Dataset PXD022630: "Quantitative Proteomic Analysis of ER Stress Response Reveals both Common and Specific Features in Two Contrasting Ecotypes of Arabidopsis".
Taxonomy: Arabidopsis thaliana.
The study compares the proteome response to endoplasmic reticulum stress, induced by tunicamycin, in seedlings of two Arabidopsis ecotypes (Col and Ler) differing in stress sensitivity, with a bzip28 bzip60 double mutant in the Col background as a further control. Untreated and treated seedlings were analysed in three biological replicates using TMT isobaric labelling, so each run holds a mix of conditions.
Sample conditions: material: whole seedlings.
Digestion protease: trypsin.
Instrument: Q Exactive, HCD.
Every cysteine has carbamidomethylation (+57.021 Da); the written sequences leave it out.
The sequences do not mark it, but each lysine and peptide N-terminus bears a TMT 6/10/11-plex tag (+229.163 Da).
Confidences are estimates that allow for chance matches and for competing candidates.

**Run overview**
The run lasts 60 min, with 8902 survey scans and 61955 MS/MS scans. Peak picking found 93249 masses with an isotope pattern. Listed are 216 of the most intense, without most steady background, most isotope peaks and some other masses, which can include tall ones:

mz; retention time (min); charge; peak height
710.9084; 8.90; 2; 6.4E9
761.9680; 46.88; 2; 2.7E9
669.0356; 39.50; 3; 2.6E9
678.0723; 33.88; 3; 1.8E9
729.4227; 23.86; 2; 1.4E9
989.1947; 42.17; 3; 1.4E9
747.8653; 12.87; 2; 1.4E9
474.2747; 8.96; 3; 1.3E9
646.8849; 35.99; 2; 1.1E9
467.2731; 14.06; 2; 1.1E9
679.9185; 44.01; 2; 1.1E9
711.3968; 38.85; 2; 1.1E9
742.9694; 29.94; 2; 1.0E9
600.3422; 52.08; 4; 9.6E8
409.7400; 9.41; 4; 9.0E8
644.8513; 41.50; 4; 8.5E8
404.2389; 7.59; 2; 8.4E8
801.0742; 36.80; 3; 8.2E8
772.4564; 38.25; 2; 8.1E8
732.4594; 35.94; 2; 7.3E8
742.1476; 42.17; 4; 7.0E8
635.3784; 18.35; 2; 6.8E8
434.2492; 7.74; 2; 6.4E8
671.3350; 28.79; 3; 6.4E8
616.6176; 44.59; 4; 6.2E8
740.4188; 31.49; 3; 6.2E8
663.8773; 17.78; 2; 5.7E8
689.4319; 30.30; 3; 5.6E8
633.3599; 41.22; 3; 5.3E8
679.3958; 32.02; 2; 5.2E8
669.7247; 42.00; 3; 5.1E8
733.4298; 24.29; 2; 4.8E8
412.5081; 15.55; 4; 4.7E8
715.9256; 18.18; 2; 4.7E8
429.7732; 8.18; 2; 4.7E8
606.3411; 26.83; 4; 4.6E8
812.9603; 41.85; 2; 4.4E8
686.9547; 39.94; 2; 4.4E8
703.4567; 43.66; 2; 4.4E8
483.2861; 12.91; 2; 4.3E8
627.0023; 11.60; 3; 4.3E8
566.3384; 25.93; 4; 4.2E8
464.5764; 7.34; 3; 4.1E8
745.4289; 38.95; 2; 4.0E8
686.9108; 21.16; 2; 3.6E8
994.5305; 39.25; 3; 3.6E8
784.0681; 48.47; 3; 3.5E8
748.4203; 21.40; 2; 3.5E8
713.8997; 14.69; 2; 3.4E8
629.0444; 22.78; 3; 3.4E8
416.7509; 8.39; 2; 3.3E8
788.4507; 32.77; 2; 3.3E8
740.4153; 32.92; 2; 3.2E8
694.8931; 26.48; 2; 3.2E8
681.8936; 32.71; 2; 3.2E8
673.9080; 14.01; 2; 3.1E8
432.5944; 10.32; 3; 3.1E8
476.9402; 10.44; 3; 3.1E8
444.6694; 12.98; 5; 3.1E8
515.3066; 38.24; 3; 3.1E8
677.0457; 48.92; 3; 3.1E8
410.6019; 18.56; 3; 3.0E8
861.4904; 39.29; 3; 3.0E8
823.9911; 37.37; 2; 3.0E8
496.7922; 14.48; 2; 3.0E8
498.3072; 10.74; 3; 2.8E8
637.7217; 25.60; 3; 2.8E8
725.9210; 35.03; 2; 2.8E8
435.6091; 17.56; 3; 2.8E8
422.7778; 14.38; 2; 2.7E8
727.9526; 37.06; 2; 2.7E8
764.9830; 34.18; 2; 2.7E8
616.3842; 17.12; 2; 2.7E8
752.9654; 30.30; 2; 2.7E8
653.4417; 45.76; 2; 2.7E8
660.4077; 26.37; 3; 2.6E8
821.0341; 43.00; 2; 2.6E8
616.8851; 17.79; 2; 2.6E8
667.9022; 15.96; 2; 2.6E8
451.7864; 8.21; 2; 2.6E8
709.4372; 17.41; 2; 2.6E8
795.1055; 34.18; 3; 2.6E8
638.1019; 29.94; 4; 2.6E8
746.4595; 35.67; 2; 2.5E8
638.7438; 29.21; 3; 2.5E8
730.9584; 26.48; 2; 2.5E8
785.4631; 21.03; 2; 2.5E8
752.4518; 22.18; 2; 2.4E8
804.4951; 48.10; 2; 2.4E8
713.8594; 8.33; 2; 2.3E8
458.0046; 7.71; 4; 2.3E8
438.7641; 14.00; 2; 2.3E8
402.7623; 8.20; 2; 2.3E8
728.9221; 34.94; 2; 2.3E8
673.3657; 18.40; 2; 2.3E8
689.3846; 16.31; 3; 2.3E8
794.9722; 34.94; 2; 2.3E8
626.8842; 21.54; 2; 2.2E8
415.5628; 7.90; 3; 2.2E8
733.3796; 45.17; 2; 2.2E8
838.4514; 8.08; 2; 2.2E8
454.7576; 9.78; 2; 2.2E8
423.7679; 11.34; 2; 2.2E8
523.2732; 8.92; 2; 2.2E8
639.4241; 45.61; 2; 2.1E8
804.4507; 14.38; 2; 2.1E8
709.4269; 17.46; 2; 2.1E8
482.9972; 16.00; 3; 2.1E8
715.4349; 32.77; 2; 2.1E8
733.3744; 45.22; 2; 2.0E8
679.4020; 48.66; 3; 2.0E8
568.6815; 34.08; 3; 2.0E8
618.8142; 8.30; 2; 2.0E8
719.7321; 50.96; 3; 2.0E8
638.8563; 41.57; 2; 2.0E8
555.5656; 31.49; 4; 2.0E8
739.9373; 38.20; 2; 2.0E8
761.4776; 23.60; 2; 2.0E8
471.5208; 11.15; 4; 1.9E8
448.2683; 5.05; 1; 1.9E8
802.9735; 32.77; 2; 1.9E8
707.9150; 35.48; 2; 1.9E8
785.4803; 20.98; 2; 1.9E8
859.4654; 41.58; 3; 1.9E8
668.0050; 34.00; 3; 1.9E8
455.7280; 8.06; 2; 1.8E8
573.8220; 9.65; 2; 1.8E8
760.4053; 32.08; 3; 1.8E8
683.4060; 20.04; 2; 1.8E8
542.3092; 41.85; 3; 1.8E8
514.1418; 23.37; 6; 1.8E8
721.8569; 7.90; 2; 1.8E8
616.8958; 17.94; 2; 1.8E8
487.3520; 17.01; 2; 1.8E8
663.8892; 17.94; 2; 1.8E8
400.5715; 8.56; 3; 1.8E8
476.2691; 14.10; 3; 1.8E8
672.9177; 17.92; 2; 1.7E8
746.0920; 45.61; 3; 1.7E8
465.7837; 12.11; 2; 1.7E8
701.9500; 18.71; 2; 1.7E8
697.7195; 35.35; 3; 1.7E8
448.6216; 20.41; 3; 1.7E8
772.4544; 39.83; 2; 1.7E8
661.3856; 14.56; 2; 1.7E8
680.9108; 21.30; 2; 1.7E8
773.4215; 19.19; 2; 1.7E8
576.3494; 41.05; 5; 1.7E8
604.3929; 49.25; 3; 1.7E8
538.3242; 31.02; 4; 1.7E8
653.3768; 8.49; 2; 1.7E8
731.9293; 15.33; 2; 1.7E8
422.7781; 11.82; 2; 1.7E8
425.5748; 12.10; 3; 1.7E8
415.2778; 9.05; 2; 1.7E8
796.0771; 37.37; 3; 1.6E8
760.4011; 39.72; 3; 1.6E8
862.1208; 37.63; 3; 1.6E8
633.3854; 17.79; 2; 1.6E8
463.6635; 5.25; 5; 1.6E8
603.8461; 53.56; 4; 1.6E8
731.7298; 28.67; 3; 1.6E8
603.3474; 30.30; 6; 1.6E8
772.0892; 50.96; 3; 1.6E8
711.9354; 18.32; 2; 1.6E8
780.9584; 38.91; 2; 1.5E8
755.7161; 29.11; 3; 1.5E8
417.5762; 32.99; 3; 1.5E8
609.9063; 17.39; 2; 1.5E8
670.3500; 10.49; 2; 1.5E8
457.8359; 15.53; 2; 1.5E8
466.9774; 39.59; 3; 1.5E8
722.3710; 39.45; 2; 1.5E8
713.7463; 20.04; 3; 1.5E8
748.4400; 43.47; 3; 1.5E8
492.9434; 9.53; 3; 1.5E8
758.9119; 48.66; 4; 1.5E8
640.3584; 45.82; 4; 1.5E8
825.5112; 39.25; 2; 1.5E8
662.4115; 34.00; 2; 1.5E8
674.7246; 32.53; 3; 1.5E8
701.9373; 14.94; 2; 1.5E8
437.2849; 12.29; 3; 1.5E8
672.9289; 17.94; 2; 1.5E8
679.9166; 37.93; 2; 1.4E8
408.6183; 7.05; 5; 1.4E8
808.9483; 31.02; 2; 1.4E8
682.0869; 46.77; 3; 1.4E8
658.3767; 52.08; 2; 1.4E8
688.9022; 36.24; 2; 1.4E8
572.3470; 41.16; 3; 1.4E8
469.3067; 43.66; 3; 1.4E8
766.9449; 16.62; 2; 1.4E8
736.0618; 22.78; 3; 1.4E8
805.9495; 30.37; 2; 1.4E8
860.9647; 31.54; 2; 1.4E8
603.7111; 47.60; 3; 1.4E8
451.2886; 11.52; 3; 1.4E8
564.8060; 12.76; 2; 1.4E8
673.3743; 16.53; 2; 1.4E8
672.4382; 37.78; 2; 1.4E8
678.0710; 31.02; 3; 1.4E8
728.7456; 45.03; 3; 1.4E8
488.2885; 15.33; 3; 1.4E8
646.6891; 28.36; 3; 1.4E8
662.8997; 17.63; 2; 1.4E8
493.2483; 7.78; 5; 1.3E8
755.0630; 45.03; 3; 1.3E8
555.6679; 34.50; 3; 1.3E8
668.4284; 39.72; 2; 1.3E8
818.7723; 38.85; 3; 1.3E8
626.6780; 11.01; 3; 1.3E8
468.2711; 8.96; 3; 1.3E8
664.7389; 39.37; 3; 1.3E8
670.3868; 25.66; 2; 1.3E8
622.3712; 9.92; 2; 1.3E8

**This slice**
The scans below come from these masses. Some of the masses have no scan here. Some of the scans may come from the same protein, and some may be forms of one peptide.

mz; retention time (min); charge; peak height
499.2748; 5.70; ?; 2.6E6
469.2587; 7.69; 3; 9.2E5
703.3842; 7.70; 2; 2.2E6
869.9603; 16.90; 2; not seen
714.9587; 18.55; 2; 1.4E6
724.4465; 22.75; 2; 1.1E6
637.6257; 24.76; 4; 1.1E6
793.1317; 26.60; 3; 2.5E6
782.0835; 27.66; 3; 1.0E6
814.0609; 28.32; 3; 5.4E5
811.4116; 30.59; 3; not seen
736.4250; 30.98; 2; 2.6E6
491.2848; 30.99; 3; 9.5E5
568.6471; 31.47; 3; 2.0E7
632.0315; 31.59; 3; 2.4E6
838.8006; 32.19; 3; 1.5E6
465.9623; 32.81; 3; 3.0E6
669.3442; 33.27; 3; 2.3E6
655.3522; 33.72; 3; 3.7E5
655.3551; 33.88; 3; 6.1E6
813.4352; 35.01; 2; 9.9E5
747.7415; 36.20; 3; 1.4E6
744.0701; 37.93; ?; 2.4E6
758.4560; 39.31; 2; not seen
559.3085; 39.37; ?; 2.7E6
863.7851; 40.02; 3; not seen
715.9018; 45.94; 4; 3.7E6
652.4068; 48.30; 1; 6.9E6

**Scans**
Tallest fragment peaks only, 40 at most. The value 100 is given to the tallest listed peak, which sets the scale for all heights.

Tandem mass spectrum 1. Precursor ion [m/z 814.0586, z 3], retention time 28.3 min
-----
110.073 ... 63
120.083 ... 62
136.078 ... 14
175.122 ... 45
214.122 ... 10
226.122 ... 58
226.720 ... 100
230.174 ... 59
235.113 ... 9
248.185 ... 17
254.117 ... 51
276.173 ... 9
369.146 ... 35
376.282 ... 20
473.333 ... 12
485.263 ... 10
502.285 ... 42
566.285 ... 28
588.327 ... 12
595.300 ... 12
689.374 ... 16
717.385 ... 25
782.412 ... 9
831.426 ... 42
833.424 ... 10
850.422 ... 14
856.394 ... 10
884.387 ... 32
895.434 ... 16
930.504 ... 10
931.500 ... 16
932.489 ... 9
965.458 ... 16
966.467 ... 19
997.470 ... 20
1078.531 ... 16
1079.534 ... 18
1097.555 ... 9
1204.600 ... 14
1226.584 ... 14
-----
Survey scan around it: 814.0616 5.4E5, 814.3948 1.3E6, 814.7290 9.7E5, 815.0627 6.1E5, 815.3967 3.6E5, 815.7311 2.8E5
Likeliest peptide: YSDCELVEHLDCSEVSLR
Confidence: 90%
Matched peaks: 110.073 H immonium; 136.078 Y immonium; 175.122 y1; 230.174 intact tag; 595.300 b3; 850.422 y7; 856.394 a5; 884.387 b5; 965.458 y8; 966.467 y8 iso1; 997.470 b6; 1078.531 y9; 1079.534 y9 iso1

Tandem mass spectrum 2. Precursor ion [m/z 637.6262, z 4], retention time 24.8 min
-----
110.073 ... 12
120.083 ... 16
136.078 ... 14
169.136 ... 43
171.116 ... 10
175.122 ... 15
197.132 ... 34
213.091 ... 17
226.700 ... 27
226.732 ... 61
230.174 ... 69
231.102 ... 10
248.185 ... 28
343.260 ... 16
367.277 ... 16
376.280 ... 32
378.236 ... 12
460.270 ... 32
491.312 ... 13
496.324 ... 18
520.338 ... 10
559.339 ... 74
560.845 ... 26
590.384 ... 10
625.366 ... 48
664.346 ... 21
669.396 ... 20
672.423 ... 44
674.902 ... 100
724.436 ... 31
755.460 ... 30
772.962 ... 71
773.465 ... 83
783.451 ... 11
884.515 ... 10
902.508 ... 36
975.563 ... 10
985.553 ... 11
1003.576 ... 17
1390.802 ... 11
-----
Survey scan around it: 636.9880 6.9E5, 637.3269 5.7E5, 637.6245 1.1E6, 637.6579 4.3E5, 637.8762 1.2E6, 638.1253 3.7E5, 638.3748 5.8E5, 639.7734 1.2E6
Likeliest peptide: TEVITETPVVEEEEKK
Confidence: 99%
Matched peaks: 169.136 int(PV-CO); 197.132 int(PV); 213.091 int(TE-H2O); 230.174 intact tag; 231.102 int(TE); 367.277 y2^2; 376.280 y1; 460.270 b2; 496.324 y4^2; 559.339 b3; 560.845 y5^2; 625.366 y6^2; 672.423 b4; 674.902 y7^2; 724.436 y8^2; 755.460 b5-H2O; 772.962 y9^2; 773.465 b5; 884.515 b6-H2O; 902.508 b6; 975.563 a7; 985.553 b7-H2O; 1003.576 b7

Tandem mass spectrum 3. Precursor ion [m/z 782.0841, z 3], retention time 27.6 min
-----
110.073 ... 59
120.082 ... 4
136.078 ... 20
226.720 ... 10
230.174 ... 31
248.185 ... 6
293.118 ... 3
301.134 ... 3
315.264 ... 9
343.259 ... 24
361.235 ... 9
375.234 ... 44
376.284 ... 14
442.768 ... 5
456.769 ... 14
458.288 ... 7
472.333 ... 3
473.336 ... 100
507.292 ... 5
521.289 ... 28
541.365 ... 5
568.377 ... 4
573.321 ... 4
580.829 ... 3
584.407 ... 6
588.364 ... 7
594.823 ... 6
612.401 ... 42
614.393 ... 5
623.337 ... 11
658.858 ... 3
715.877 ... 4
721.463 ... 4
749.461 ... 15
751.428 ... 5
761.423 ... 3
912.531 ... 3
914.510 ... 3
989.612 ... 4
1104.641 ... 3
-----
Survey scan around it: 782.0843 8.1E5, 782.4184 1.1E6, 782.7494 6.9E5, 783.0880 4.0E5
Likeliest peptide: IPTAHYEFGANYYDPK
Confidence: 99%
Matched peaks: 110.073 H immonium; 120.082 F immonium; 136.078 Y immonium; 230.174 intact tag; 293.118 int(YE); 301.134 int(HY); 315.264 a1; 343.259 b1; 375.234 b5^2; 376.284 y1; 456.769 b6^2; 473.336 y2; 521.289 b7^2; 541.365 b3; 584.407 a4; 588.364 y3; 594.823 b8^2; 612.401 b4; 623.337 b9^2; 658.858 b10^2; 715.877 b11^2; 721.463 a5; 749.461 b5; 751.428 y4; 912.531 b6

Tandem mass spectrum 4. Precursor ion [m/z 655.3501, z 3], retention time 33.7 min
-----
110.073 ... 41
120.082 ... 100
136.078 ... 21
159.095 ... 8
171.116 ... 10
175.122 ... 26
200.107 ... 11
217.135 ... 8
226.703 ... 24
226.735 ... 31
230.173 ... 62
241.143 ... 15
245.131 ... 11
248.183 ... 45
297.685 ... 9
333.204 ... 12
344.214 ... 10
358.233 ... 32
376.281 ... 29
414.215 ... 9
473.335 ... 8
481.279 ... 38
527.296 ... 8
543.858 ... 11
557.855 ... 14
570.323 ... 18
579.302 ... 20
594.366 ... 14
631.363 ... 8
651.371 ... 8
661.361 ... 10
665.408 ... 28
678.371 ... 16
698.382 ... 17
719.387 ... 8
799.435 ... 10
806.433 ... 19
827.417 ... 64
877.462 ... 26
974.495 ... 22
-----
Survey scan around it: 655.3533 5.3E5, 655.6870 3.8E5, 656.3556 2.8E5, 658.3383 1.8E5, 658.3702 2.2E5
Likeliest peptide: QPDQEFLAQVSMVSR
Confidence: 80%
Other possibilities: QPNEEFLAQVSMVSR (confidence 15%)
Another sequence also explains some of the peaks.
Matched peaks, taking the likeliest candidate: 120.082 F immonium; 175.122 y1; 200.107 int(AQ); 230.173 intact tag; 245.131 y2-NH3; 358.233 b1; 570.323 b3; 579.302 y5; 678.371 y6; 698.382 b4; 799.435 a5; 806.433 y7; 827.417 b5; 877.462 y8; 974.495 b6

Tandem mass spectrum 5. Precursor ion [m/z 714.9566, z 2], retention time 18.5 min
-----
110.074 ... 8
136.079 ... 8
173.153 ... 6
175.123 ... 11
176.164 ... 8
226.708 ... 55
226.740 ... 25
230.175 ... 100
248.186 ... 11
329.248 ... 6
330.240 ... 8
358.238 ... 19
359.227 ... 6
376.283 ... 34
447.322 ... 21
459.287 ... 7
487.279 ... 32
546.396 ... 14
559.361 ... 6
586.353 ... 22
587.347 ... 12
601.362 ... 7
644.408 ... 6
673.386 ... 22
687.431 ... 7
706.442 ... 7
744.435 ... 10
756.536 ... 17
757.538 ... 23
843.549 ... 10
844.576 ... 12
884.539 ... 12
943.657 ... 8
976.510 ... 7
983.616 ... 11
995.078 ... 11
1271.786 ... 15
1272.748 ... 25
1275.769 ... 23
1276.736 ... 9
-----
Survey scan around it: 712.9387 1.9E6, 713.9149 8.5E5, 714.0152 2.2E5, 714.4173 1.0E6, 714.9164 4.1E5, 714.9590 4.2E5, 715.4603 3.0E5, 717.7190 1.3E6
Likeliest peptide: QEVSPIVAK
Confidence: 99%
Matched peaks: 230.175 intact tag; 330.240 y4^2; 358.238 b1; 376.283 y1; 447.322 y2; 459.287 a2; 487.279 b2; 546.396 y3; 586.353 b3; 587.347 b3 iso1; 673.386 b4; 706.442 precursor-NH3^2; 756.536 y5; 843.549 y6

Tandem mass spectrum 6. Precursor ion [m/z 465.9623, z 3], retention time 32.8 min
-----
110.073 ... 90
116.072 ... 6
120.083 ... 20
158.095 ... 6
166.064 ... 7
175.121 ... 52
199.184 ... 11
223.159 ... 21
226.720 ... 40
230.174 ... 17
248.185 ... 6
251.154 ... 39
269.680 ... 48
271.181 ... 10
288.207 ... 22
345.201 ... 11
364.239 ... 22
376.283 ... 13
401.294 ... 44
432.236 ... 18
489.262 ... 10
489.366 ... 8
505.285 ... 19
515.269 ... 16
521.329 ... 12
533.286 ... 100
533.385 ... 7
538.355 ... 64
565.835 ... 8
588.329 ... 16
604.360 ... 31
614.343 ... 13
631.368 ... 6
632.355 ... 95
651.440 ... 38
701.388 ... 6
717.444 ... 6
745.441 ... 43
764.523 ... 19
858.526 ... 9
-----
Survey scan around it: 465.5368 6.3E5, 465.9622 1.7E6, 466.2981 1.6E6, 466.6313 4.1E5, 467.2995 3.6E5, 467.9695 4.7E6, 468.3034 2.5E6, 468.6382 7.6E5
Likeliest peptide: DSTVLLHLLR
Confidence: 99%
Matched peaks: 110.073 H immonium; 158.095 y1-NH3; 175.121 y1; 223.159 int(LH-CO); 230.174 intact tag; 251.154 int(LH); 269.680 y4^2; 271.181 y2-NH3; 288.207 y2; 345.201 b1; 364.239 int(LLH); 401.294 y3; 432.236 b2; 505.285 a3; 515.269 b3-H2O; 521.329 y4-NH3; 533.286 b3; 538.355 y4; 604.360 a4; 614.343 b4-H2O; 632.355 b4; 651.440 y5; 717.444 a5; 745.441 b5; 764.523 y6; 858.526 b6

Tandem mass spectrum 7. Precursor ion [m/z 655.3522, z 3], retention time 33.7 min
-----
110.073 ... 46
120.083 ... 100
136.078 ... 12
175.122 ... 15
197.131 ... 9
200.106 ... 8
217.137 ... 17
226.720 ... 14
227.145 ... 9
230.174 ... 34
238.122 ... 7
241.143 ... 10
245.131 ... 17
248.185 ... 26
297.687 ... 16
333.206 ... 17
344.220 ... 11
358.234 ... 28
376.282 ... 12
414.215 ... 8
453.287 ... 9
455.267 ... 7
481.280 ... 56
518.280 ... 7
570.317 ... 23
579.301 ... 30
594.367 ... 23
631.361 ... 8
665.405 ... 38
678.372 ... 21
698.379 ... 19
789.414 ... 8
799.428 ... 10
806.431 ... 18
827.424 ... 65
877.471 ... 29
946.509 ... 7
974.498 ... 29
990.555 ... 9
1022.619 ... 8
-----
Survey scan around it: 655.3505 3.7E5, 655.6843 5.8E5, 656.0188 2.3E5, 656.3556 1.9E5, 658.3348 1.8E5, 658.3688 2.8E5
Likeliest peptide: QPDQEFLAQVSMVSR
Confidence: 98%
Matched peaks: 120.083 F immonium; 175.122 y1; 200.106 int(AQ); 230.174 intact tag; 238.122 y4-NH3^2; 245.131 y2-NH3; 358.234 b1; 570.317 b3; 579.301 y5; 678.372 y6; 698.379 b4; 799.428 a5; 806.431 y7; 827.424 b5; 877.471 y8; 946.509 a6; 974.498 b6; 990.555 y9

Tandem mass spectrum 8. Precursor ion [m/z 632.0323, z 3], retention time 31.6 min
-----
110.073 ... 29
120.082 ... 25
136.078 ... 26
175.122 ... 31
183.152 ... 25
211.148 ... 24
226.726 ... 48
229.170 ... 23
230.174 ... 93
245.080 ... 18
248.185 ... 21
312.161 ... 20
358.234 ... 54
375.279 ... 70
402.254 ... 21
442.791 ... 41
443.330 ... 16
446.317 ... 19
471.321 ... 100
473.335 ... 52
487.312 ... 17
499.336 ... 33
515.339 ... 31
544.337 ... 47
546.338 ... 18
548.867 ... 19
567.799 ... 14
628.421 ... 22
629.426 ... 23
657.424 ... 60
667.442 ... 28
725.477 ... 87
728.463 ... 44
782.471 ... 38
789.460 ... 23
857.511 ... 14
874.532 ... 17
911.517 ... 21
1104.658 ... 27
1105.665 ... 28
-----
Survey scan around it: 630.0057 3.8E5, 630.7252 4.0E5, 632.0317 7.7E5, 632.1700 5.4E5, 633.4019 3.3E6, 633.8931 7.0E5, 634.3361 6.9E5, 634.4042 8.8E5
Likeliest peptide: QIPVDEEEPLILNR
Confidence: 99%
Matched peaks: 175.122 y1; 230.174 intact tag; 312.161 int(PVD); 358.234 b1; 402.254 y3; 443.330 a2; 471.321 b2; 515.339 y4; 628.421 y5; 667.442 b4; 725.477 y6; 782.471 b5; 911.517 b6

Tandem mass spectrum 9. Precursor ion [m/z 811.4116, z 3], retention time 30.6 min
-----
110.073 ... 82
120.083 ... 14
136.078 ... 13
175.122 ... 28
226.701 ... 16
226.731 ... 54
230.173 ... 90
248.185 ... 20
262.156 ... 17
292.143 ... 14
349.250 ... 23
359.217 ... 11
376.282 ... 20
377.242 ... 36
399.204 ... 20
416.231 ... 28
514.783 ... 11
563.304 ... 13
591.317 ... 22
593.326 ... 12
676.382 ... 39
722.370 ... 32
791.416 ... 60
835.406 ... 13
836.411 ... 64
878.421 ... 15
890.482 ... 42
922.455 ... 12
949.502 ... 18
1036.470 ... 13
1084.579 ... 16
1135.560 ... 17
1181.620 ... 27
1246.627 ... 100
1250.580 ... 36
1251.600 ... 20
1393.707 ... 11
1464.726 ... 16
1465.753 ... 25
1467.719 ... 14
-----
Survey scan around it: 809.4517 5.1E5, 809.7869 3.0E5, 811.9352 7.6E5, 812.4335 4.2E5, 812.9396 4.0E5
Likeliest peptide: EFSENIADDPGHVDIFPGSR as its M+1 isotope
Confidence: 99%
Matched peaks: 110.073 H immonium; 120.083 F immonium; 175.122 y1; 230.173 intact tag; 262.156 y2; 292.143 int(PGH); 359.217 b1; 399.204 y4-NH3; 416.231 y4; 563.304 y5; 591.317 y11^2; 593.326 b3; 676.382 y6; 722.370 b4; 791.416 y7; 836.411 b5; 878.421 b14^2; 890.482 y8; 949.502 b6; 1084.579 y10; 1135.560 b8; 1181.620 y11; 1250.580 b9; 1251.600 b9 iso1; 1464.726 y14-H2O; 1465.753 y14-H2O iso1

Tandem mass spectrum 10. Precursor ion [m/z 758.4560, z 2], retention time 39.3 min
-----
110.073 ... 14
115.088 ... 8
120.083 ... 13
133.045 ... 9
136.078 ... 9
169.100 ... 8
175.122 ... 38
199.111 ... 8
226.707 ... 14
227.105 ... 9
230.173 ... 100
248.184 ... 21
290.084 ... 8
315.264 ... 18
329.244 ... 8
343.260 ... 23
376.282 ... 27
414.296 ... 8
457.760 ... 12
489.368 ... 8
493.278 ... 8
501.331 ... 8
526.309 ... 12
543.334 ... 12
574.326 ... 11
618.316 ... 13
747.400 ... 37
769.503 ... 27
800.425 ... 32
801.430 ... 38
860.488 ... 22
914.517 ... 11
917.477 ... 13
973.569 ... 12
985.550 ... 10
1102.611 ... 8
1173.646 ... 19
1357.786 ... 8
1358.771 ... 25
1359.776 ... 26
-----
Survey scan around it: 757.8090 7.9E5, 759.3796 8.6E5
Likeliest peptide: IASMDIIPASLR
Confidence: 99%
Matched peaks: 175.122 y1; 230.173 intact tag; 315.264 a1; 343.260 b1; 414.296 b2; 501.331 b3; 526.309 y5-NH3; 543.334 y5; 747.400 b5; 769.503 y7; 860.488 b6; 973.569 b7; 1102.611 y10; 1173.646 y11

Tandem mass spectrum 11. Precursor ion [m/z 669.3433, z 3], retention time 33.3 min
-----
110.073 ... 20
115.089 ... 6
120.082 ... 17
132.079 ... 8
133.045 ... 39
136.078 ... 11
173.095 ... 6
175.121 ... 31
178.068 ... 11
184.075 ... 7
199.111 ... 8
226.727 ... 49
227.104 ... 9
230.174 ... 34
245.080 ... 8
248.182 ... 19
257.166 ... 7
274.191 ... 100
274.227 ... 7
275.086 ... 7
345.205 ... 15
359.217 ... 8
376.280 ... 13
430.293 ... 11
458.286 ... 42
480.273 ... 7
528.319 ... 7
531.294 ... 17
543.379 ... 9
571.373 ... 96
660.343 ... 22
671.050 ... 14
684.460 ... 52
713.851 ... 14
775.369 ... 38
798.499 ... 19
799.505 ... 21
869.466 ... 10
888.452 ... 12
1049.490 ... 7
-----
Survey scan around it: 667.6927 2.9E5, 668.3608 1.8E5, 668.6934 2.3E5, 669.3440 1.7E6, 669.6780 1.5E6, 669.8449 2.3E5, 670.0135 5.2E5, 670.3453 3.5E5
Likeliest peptide: DLLLNCCIDEAADVR
Confidence: 99%
Matched peaks: 133.045 C(cam) immonium; 175.121 y1; 230.174 intact tag; 245.080 int(DE); 257.166 y2-NH3; 274.191 y2; 275.086 int(NC); 345.205 b1; 430.293 a2; 458.286 b2; 531.294 y5; 543.379 a3; 571.373 b3; 660.343 y6; 684.460 b4; 775.369 y7; 798.499 b5; 888.452 y8

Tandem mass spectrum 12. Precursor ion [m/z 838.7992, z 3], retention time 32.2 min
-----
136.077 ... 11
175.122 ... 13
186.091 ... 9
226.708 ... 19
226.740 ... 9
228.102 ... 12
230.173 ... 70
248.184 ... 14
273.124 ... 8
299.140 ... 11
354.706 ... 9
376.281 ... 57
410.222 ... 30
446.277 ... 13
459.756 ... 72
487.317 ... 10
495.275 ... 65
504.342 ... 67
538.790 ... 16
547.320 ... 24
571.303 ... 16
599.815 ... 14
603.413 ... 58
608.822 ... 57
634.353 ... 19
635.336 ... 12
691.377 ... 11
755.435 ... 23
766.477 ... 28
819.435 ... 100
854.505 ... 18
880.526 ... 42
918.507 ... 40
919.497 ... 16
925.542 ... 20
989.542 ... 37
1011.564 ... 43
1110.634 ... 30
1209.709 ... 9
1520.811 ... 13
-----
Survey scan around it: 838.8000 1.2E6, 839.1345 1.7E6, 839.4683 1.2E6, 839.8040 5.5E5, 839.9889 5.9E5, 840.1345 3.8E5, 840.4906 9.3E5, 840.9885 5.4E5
Likeliest peptide: M(ox)VASGQVASTGAVVMNYVQK
Confidence: 99%
Matched peaks: 136.077 Y immonium; 186.091 int(GQ); 230.173 intact tag; 273.124 int(SGQ); 376.281 y1; 487.317 y2-NH3; 504.342 y2; 547.320 b3; 603.413 y3; 634.353 b4; 691.377 b5; 755.435 b6-CH4SO; 766.477 y4; 819.435 b6; 854.505 b7-CH4SO; 880.526 y5; 918.507 b7; 919.497 b7 iso1; 925.542 b8-CH4SO; 989.542 b8; 1011.564 y6; 1110.634 y7; 1209.709 y8

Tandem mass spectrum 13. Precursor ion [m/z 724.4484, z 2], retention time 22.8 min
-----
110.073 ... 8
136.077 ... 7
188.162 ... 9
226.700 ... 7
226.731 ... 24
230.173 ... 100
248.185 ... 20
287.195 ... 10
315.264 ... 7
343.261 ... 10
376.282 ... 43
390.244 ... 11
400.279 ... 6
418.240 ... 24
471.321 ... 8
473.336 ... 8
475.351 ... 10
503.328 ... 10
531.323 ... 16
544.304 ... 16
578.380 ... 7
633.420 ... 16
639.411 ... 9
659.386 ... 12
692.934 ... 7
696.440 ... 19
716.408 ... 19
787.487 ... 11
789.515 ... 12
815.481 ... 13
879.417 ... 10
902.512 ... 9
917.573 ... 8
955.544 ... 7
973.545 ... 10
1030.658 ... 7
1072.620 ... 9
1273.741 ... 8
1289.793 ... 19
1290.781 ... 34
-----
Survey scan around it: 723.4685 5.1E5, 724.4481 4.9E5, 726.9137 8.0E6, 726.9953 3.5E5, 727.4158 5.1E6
Likeliest peptide: GMIQGVSAVK
Confidence: 99%
Matched peaks: 230.173 intact tag; 287.195 b1; 376.282 y1; 390.244 a2; 418.240 b2; 475.351 y2; 503.328 a3; 531.323 b3; 633.420 y4; 659.386 b4; 716.408 b5; 787.487 a6; 789.515 y6; 815.481 b6; 902.512 b7; 917.573 y7; 955.544 b8-H2O; 973.545 b8; 1030.658 y8; 1072.620 b9

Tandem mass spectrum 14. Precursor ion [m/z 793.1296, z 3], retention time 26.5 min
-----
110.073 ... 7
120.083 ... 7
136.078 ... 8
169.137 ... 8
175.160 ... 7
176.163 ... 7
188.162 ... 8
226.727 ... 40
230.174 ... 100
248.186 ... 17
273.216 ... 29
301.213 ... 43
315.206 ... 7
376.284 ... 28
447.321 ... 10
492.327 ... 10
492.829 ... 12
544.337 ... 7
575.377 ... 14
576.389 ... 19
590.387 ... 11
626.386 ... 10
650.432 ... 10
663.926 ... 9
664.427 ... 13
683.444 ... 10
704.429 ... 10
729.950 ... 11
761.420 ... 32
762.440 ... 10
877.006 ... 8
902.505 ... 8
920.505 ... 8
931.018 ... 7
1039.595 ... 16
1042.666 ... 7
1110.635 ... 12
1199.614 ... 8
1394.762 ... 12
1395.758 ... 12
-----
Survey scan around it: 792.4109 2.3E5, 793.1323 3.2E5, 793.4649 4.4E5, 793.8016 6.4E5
Likeliest peptide: APVEKPVFMSEEGAAK
Confidence: 99%
Matched peaks: 120.083 F immonium; 230.174 intact tag; 273.216 a1; 301.213 b1; 376.284 y1; 447.321 y2; 492.327 b5^2; 492.829 b5^2 iso1; 575.377 y4; 590.387 b7^2; 626.386 b4; 663.926 b8^2; 664.427 b8^2 iso1; 683.444 int(PVEK); 704.429 y5; 902.505 y7-H2O; 920.505 y7; 1394.762 y11; 1395.758 y11 iso1

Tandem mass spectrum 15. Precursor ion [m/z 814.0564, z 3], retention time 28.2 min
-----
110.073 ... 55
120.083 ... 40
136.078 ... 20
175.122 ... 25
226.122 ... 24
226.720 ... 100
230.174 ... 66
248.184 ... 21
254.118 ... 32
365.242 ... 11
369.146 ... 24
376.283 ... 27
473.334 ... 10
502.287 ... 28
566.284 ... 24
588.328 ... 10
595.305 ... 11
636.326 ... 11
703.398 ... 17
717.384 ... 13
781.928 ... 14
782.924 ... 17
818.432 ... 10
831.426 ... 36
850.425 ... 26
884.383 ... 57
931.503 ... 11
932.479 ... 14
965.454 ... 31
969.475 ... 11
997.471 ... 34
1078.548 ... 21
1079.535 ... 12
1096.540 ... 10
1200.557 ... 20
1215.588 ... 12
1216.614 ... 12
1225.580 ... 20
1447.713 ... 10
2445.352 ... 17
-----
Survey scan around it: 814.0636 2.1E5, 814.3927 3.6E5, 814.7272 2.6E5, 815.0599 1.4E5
The same precursor as scan 1 and at about the same time. Recurring here: that scan's b3, b5, b6, y1, y7, y8 and y9.
Likeliest peptide: YSDCELVEHLDCSEVSLR
Confidence: 99%
Matched peaks: 110.073 H immonium; 136.078 Y immonium; 175.122 y1; 230.174 intact tag; 365.242 a1; 595.305 b3; 850.425 y7; 884.383 b5; 965.454 y8; 969.475 a6; 997.471 b6; 1078.548 y9; 1079.535 y9 iso1; 1096.540 b7; 1225.580 b8

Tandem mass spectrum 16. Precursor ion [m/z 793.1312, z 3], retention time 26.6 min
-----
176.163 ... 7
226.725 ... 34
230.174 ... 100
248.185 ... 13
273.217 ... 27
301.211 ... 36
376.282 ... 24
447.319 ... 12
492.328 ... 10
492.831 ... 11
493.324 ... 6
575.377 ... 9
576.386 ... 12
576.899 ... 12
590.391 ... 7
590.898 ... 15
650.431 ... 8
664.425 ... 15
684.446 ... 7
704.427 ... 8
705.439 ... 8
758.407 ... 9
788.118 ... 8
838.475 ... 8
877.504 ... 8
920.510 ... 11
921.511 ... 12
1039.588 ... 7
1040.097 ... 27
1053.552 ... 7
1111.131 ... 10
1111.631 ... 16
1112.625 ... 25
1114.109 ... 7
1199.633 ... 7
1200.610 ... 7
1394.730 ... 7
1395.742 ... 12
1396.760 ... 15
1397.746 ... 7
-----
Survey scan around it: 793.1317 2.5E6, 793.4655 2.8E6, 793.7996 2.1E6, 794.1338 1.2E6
The same precursor as scan 14 and at about the same time. Recurring here: scan 14's b1, b5^2, b7^2, y1, y2, y4, y5 and y7.
Likeliest peptide: APVEKPVFMSEEGAAK
Confidence: 99%
Matched peaks: 230.174 intact tag; 273.217 a1; 301.211 b1; 376.282 y1; 447.319 y2; 492.328 b5^2; 492.831 b5^2 iso1; 575.377 y4; 590.391 b7^2; 704.427 y5; 920.510 y7; 921.511 b13-H2O^2; 1394.730 y11

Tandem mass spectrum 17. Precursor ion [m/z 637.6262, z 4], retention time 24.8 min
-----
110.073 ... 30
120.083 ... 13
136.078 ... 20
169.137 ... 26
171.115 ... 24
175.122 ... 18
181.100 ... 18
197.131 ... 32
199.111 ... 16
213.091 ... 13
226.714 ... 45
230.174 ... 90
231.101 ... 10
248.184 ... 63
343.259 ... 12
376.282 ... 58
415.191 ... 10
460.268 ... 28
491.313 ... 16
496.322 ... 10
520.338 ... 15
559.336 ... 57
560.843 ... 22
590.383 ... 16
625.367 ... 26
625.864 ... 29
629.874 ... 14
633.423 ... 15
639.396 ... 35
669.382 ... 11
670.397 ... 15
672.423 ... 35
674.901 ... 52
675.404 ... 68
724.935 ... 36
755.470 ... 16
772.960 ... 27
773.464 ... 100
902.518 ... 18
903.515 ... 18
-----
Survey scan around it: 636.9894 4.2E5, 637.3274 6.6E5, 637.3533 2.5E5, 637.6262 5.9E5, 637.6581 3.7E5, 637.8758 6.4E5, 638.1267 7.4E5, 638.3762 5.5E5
The same precursor as scan 2 and at about the same time. Recurring here: that scan's b4, b6, y1, y4^2, y5^2, y6^2, y7^2 and y9^2.
Likeliest peptide: TEVITETPVVEEEEKK
Confidence: 99%
Matched peaks: 230.174 intact tag; 376.282 y1; 460.268 b2; 496.322 y4^2; 559.336 b3; 560.843 y5^2; 625.367 y6^2; 625.864 y6^2 iso1; 672.423 b4; 674.901 y7^2; 675.404 y7^2 iso1; 772.960 y9^2; 902.518 b6; 903.515 b6 iso1

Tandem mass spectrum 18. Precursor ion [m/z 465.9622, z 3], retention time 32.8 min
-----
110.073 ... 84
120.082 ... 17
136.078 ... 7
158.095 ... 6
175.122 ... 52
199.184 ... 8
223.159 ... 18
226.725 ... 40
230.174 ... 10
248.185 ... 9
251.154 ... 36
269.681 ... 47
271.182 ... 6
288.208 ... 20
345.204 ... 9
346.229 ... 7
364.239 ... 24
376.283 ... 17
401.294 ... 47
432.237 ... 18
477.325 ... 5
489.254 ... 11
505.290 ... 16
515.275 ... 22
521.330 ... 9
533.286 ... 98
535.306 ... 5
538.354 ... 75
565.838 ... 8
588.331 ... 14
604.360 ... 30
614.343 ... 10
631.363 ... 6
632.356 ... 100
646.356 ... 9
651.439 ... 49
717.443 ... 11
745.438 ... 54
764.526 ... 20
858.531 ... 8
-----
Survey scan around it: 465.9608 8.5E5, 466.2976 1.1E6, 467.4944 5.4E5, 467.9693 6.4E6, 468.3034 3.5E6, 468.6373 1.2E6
Same precursor as scan 6 and at about the same time. Shared peaks include scan 6's b6, y1, y2, y3, y4, y4^2, y5 and y6.
Likeliest peptide: DSTVLLHLLR
Confidence: 99%
Matched peaks: 110.073 H immonium; 158.095 y1-NH3; 175.122 y1; 223.159 int(LH-CO); 230.174 intact tag; 251.154 int(LH); 269.681 y4^2; 271.182 y2-NH3; 288.208 y2; 345.204 b1; 364.239 int(LLH); 401.294 y3; 432.237 b2; 477.325 int(LLHL); 505.290 a3; 515.275 b3-H2O; 521.330 y4-NH3; 533.286 b3; 538.354 y4; 604.360 a4; 614.343 b4-H2O; 632.356 b4; 651.439 y5; 717.443 a5; 745.438 b5; 764.526 y6; 858.531 b6

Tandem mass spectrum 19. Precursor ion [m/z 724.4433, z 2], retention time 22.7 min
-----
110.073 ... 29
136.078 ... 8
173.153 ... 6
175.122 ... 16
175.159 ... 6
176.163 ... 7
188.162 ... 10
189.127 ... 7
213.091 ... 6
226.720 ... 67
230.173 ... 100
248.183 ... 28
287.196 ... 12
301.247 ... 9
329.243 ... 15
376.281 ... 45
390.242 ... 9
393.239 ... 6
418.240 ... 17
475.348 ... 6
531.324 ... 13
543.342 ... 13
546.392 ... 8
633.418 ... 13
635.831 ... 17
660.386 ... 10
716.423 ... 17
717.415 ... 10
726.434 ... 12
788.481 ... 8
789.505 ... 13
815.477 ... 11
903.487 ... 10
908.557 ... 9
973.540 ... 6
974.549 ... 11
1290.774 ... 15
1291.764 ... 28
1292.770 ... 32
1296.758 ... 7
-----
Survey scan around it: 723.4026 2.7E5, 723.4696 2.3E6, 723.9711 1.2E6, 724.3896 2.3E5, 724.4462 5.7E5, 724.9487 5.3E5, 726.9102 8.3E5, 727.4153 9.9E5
The same precursor as scan 13 and at about the same time. The peaks in common include scan 13's b3, b5, b6, b8, y1, y2, y4 and y6.
Likeliest peptide: GMIQGVSAVK
Confidence: 99%
Matched peaks: 230.173 intact tag; 287.196 b1; 376.281 y1; 390.242 a2; 418.240 b2; 475.348 y2; 531.324 b3; 546.392 y3; 633.418 y4; 716.423 b5; 717.415 b5 iso1; 789.505 y6; 815.477 b6; 973.540 b8

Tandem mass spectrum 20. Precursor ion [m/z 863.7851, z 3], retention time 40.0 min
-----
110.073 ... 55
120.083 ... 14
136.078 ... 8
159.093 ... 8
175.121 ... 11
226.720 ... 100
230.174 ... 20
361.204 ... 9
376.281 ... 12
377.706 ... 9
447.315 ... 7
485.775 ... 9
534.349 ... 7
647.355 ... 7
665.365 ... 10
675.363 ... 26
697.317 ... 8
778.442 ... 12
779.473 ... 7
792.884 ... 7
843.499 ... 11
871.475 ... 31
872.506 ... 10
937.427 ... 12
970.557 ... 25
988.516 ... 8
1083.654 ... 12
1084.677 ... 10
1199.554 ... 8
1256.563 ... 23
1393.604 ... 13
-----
Likeliest peptide: NETTPVVLLHGFDSSCLEWR
Confidence: 99%
Matched peaks: 110.073 H immonium; 120.083 F immonium; 159.093 W immonium; 175.121 y1; 230.174 intact tag; 361.204 y2; 675.363 b4; 697.317 y11^2; 843.499 a6; 871.475 b6; 937.427 y7; 970.557 b7; 1083.654 b8; 1199.554 y9; 1256.563 y10; 1393.604 y11

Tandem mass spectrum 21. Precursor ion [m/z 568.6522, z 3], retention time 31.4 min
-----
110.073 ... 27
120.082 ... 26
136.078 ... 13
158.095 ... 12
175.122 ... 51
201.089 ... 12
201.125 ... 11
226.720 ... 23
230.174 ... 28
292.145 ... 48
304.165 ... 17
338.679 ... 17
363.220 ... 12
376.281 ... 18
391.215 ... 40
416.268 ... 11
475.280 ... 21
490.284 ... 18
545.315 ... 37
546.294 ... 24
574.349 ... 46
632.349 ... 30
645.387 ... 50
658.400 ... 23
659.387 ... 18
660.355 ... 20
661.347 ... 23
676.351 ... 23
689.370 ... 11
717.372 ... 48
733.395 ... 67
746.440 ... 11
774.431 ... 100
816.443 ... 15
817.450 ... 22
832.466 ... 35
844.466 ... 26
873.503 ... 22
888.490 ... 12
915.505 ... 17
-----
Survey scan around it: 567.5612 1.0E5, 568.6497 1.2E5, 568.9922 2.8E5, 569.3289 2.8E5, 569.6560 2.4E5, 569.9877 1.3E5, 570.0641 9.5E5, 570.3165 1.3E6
Likeliest peptide: IDSN(deam)GVASALLEER
Confidence: 95%
Matched peaks: 158.095 y1-NH3; 175.122 y1; 230.174 intact tag; 304.165 y2; 545.315 b3; 546.294 y4; 632.349 a4; 659.387 y5; 660.355 b4; 689.370 a5; 717.372 b5; 816.443 b6; 817.450 y7; 888.490 y8

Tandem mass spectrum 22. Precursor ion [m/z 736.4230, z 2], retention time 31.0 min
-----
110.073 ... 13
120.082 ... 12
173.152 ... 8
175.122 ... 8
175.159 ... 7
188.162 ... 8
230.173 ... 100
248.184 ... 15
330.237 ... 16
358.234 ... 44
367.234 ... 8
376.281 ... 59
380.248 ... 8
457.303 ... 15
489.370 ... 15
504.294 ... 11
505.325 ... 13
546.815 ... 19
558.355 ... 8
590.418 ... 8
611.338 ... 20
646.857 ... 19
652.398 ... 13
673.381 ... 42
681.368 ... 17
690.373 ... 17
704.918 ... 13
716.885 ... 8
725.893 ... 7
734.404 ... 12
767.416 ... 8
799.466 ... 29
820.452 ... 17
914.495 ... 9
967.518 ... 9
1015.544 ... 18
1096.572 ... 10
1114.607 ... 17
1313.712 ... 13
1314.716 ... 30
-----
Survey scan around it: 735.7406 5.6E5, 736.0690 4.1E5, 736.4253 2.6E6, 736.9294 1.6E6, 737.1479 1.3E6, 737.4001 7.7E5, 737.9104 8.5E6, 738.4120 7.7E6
Likeliest peptide: QVTDFFEK
Confidence: 99%
Matched peaks: 120.082 F immonium; 230.173 intact tag; 330.237 a1; 358.234 b1; 376.281 y1; 457.303 b2; 505.325 y2; 558.355 b3; 652.398 y3; 673.381 b4; 799.466 y4; 820.452 b5; 914.495 y5; 967.518 b6; 1015.544 y6; 1096.572 b7; 1114.607 y7

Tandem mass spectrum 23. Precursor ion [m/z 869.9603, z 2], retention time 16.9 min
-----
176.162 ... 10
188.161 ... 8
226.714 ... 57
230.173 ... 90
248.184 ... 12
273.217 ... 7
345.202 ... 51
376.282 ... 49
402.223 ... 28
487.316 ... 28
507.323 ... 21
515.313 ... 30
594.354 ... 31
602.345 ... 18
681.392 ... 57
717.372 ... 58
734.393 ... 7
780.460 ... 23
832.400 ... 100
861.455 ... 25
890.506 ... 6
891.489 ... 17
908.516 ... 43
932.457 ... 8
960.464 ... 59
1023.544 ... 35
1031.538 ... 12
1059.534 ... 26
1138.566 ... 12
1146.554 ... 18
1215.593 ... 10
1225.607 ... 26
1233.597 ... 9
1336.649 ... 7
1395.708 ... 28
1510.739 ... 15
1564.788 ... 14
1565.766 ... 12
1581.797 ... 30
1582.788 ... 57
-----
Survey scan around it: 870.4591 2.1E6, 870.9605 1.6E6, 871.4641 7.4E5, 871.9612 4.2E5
Likeliest peptide: DGLSNDQVSSMK
Confidence: 99%
Matched peaks: 230.173 intact tag; 345.202 b1; 376.282 y1; 402.223 b2; 487.316 a3; 507.323 y2; 515.313 b3; 594.354 y3; 602.345 b4; 681.392 y4; 780.460 y5; 861.455 precursor-NH3^2; 890.506 y6-H2O; 891.489 y6-NH3; 908.516 y6; 1023.544 y7; 1215.593 b10-NH3

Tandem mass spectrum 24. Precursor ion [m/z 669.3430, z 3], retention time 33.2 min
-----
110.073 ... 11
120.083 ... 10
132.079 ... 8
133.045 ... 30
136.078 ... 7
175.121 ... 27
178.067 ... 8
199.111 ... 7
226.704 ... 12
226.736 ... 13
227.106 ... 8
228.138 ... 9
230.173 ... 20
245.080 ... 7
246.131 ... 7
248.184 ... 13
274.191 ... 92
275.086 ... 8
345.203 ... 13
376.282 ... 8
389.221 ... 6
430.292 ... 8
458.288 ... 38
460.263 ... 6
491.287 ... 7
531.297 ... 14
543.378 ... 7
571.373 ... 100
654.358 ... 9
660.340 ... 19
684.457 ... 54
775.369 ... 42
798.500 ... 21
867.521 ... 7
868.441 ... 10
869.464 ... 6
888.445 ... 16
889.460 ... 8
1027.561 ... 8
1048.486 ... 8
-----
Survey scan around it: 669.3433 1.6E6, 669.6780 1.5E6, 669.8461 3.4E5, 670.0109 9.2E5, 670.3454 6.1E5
Same precursor as scan 11 and at about the same time. Recurring here: scan 11's b4, b5, y1, y2, y5, y6, y7 and y8.
Likeliest peptide: DLLLNCCIDEAADVR
Confidence: 99%
Matched peaks: 133.045 C(cam) immonium; 175.121 y1; 228.138 int(LN); 230.173 intact tag; 245.080 int(DE); 274.191 y2; 275.086 int(NC); 345.203 b1; 389.221 y3; 430.292 a2; 458.288 b2; 460.263 y4; 531.297 y5; 543.378 a3; 571.373 b3; 660.340 y6; 684.457 b4; 775.369 y7; 798.500 b5; 888.445 y8; 889.460 y8 iso1; 1048.486 y9

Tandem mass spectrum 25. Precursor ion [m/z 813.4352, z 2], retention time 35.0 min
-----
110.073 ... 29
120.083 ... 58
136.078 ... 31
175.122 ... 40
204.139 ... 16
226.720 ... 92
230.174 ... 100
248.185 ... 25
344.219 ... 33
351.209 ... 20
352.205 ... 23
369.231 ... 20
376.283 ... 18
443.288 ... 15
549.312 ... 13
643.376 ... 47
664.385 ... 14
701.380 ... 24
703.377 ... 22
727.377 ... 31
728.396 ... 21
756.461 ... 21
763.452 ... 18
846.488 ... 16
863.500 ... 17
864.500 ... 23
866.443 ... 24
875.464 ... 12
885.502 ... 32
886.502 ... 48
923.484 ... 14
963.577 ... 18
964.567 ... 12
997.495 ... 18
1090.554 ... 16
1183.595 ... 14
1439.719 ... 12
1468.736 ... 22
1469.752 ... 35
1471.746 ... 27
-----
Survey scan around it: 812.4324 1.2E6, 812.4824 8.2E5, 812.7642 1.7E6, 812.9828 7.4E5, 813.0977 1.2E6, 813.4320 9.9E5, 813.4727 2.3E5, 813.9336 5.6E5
Likeliest peptide: NVMEYMLQVNR
Confidence: 99%
Matched peaks: 136.078 Y immonium; 175.122 y1; 230.174 intact tag; 344.219 b1; 443.288 b2; 703.377 b4; 866.443 b5; 923.484 y7; 997.495 b6; 1183.595 y9
Another precursor seems to contribute: GAVGELEIGGSFSQFPSSSPPR/3 at m/z 812.43, with 369.231 y3; 643.376 b5; 727.377 y7; 756.461 b6; 885.502 b7

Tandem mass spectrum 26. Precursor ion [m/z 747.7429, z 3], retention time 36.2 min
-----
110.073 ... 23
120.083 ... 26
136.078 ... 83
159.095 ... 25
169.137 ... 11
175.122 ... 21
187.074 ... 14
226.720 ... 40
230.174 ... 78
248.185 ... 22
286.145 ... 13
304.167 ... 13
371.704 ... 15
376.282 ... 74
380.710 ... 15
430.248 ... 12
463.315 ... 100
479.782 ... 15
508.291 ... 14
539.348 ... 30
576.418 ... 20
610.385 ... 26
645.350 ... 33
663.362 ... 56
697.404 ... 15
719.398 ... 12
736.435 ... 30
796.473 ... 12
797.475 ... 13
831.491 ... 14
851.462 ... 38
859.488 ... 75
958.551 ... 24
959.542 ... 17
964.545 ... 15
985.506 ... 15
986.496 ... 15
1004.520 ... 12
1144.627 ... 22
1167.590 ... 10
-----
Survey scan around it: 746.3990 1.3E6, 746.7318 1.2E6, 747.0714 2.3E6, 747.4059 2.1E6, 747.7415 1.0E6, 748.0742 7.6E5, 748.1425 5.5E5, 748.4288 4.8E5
Likeliest peptide: ASTSSPVVGEMLDCISK as its M+2 isotope
Confidence: 99%
Matched peaks: 187.074 int(GE); 230.174 intact tag; 286.145 int(VGE); 376.282 y1; 463.315 y2; 645.350 b5-H2O; 663.362 b5; 736.435 y4; 831.491 a7; 851.462 y5; 859.488 b7; 958.551 b8; 959.542 b8 iso1; 964.545 y6; 1144.627 b10

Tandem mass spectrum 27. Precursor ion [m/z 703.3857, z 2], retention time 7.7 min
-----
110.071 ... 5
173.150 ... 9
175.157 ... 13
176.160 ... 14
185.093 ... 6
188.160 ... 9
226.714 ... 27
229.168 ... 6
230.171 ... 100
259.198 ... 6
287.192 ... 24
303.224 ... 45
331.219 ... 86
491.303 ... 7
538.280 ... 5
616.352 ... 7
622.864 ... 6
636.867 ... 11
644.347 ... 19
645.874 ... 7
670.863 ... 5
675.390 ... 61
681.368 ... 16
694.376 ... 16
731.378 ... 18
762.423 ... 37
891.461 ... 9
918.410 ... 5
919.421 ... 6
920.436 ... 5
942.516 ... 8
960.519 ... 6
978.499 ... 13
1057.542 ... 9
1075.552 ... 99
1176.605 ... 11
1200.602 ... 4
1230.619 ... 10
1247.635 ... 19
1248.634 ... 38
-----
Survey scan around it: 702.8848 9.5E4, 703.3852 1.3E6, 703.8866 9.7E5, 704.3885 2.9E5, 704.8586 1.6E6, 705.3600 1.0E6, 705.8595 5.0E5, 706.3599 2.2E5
Likeliest peptide: TPSESPSKD
Confidence: 99%
Matched peaks: 185.093 int(PS); 230.171 intact tag; 303.224 a1; 331.219 b1; 491.303 y2; 538.280 y8^2; 616.352 a4; 636.867 b8^2; 644.347 b4; 675.390 y4; 694.376 precursor-H2O^2; 731.378 b5; 762.423 y5; 891.461 y6; 978.499 y7; 1057.542 y8-H2O; 1075.552 y8

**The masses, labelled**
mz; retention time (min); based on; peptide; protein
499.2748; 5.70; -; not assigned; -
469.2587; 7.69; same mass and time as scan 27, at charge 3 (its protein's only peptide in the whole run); TPSESPSKD; BOLA1 (rests on one peptide)
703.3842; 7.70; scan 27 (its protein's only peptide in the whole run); TPSESPSKD; BOLA1 (rests on one peptide)
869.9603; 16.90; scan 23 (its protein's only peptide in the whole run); DGLSNDQVSSMK; CML14 (rests on one peptide)
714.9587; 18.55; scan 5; QEVSPIVAK; TRN1
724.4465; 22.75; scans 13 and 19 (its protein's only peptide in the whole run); GMIQGVSAVK; At3g07690 (rests on one peptide)
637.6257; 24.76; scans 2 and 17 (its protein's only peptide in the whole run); TEVITETPVVEEEEKK; CCaP2 (rests on one peptide)
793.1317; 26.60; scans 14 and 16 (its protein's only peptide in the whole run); APVEKPVFMSEEGAAK; hypothetical protein (A0A7G2FFB3) (rests on one peptide)
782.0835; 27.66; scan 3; IPTAHYEFGANYYDPK; Serine/threonine-protein phosphatase (A0A7G2EP35)
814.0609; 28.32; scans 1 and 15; YSDCELVEHLDCSEVSLR; Serine/threonine-protein phosphatase (A0A7G2EP35)
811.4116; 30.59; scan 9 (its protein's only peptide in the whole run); EFSENIADDPGHVDIFPGSR as its M+1 isotope; hypothetical protein (A0A7G2FFB3) (rests on one peptide)
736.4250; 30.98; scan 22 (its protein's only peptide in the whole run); QVTDFFEK; PNM1 (rests on one peptide)
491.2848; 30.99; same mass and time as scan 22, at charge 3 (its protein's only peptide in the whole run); QVTDFFEK; PNM1 (rests on one peptide)
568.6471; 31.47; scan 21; IDSN(deam)GVASALLEER; Serine/threonine-protein phosphatase (A0A7G2EP35)
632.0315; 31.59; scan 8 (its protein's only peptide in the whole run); QIPVDEEEPLILNR; NIC1 (rests on one peptide)
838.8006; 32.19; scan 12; M(ox)VASGQVASTGAVVMNYVQK; Serine/threonine-protein phosphatase (A0A7G2EP35)
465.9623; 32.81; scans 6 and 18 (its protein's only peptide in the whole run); DSTVLLHLLR; FAD synthase (A0A5S9Y1A7) (rests on one peptide)
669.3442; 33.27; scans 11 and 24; DLLLNCCIDEAADVR; TRN1
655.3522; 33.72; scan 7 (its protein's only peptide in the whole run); QPDQEFLAQVSMVSR; CARK1 (rests on one peptide)
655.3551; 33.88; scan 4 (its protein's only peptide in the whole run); QPDQEFLAQVSMVSR (uncertain); CARK1, if the peptide is right (rests on one peptide)
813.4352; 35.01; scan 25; NVMEYMLQVNR; TRN1
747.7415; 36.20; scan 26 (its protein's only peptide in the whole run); ASTSSPVVGEMLDCISK as its M+2 isotope; NBR1 (rests on one peptide)
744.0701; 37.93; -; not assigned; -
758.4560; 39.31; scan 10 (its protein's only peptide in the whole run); IASMDIIPASLR; GYRA (rests on one peptide)
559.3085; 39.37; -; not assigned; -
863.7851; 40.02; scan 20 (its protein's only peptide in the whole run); NETTPVVLLHGFDSSCLEWR; AB hydrolase-1 domain-containing protein (A0A654E9N9) (rests on one peptide)
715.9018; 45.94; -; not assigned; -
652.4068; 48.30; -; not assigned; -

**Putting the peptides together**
- Scans 1, 3, 12, 15 and 21: 4 peptides of Serine/threonine-protein phosphatase (AT9943_LOCUS11533, A0A7G2EP35). These scans cover residues 534-551, 930-945, 1050-1069 and 1108-1121 of its 1150 residues.
- Scans 5, 11, 24 and 25: 3 peptides of Transportin-1 (TRN1, Q8H0U4). These scans cover residues 263-273, 667-681 and 742-750 of its 891 residues.
- Scans 9, 14 and 16: 2 peptides of hypothetical protein (AT9943_LOCUS21901, A0A7G2FFB3). These scans cover residues 183-202 and 765-780 of its 860 residues.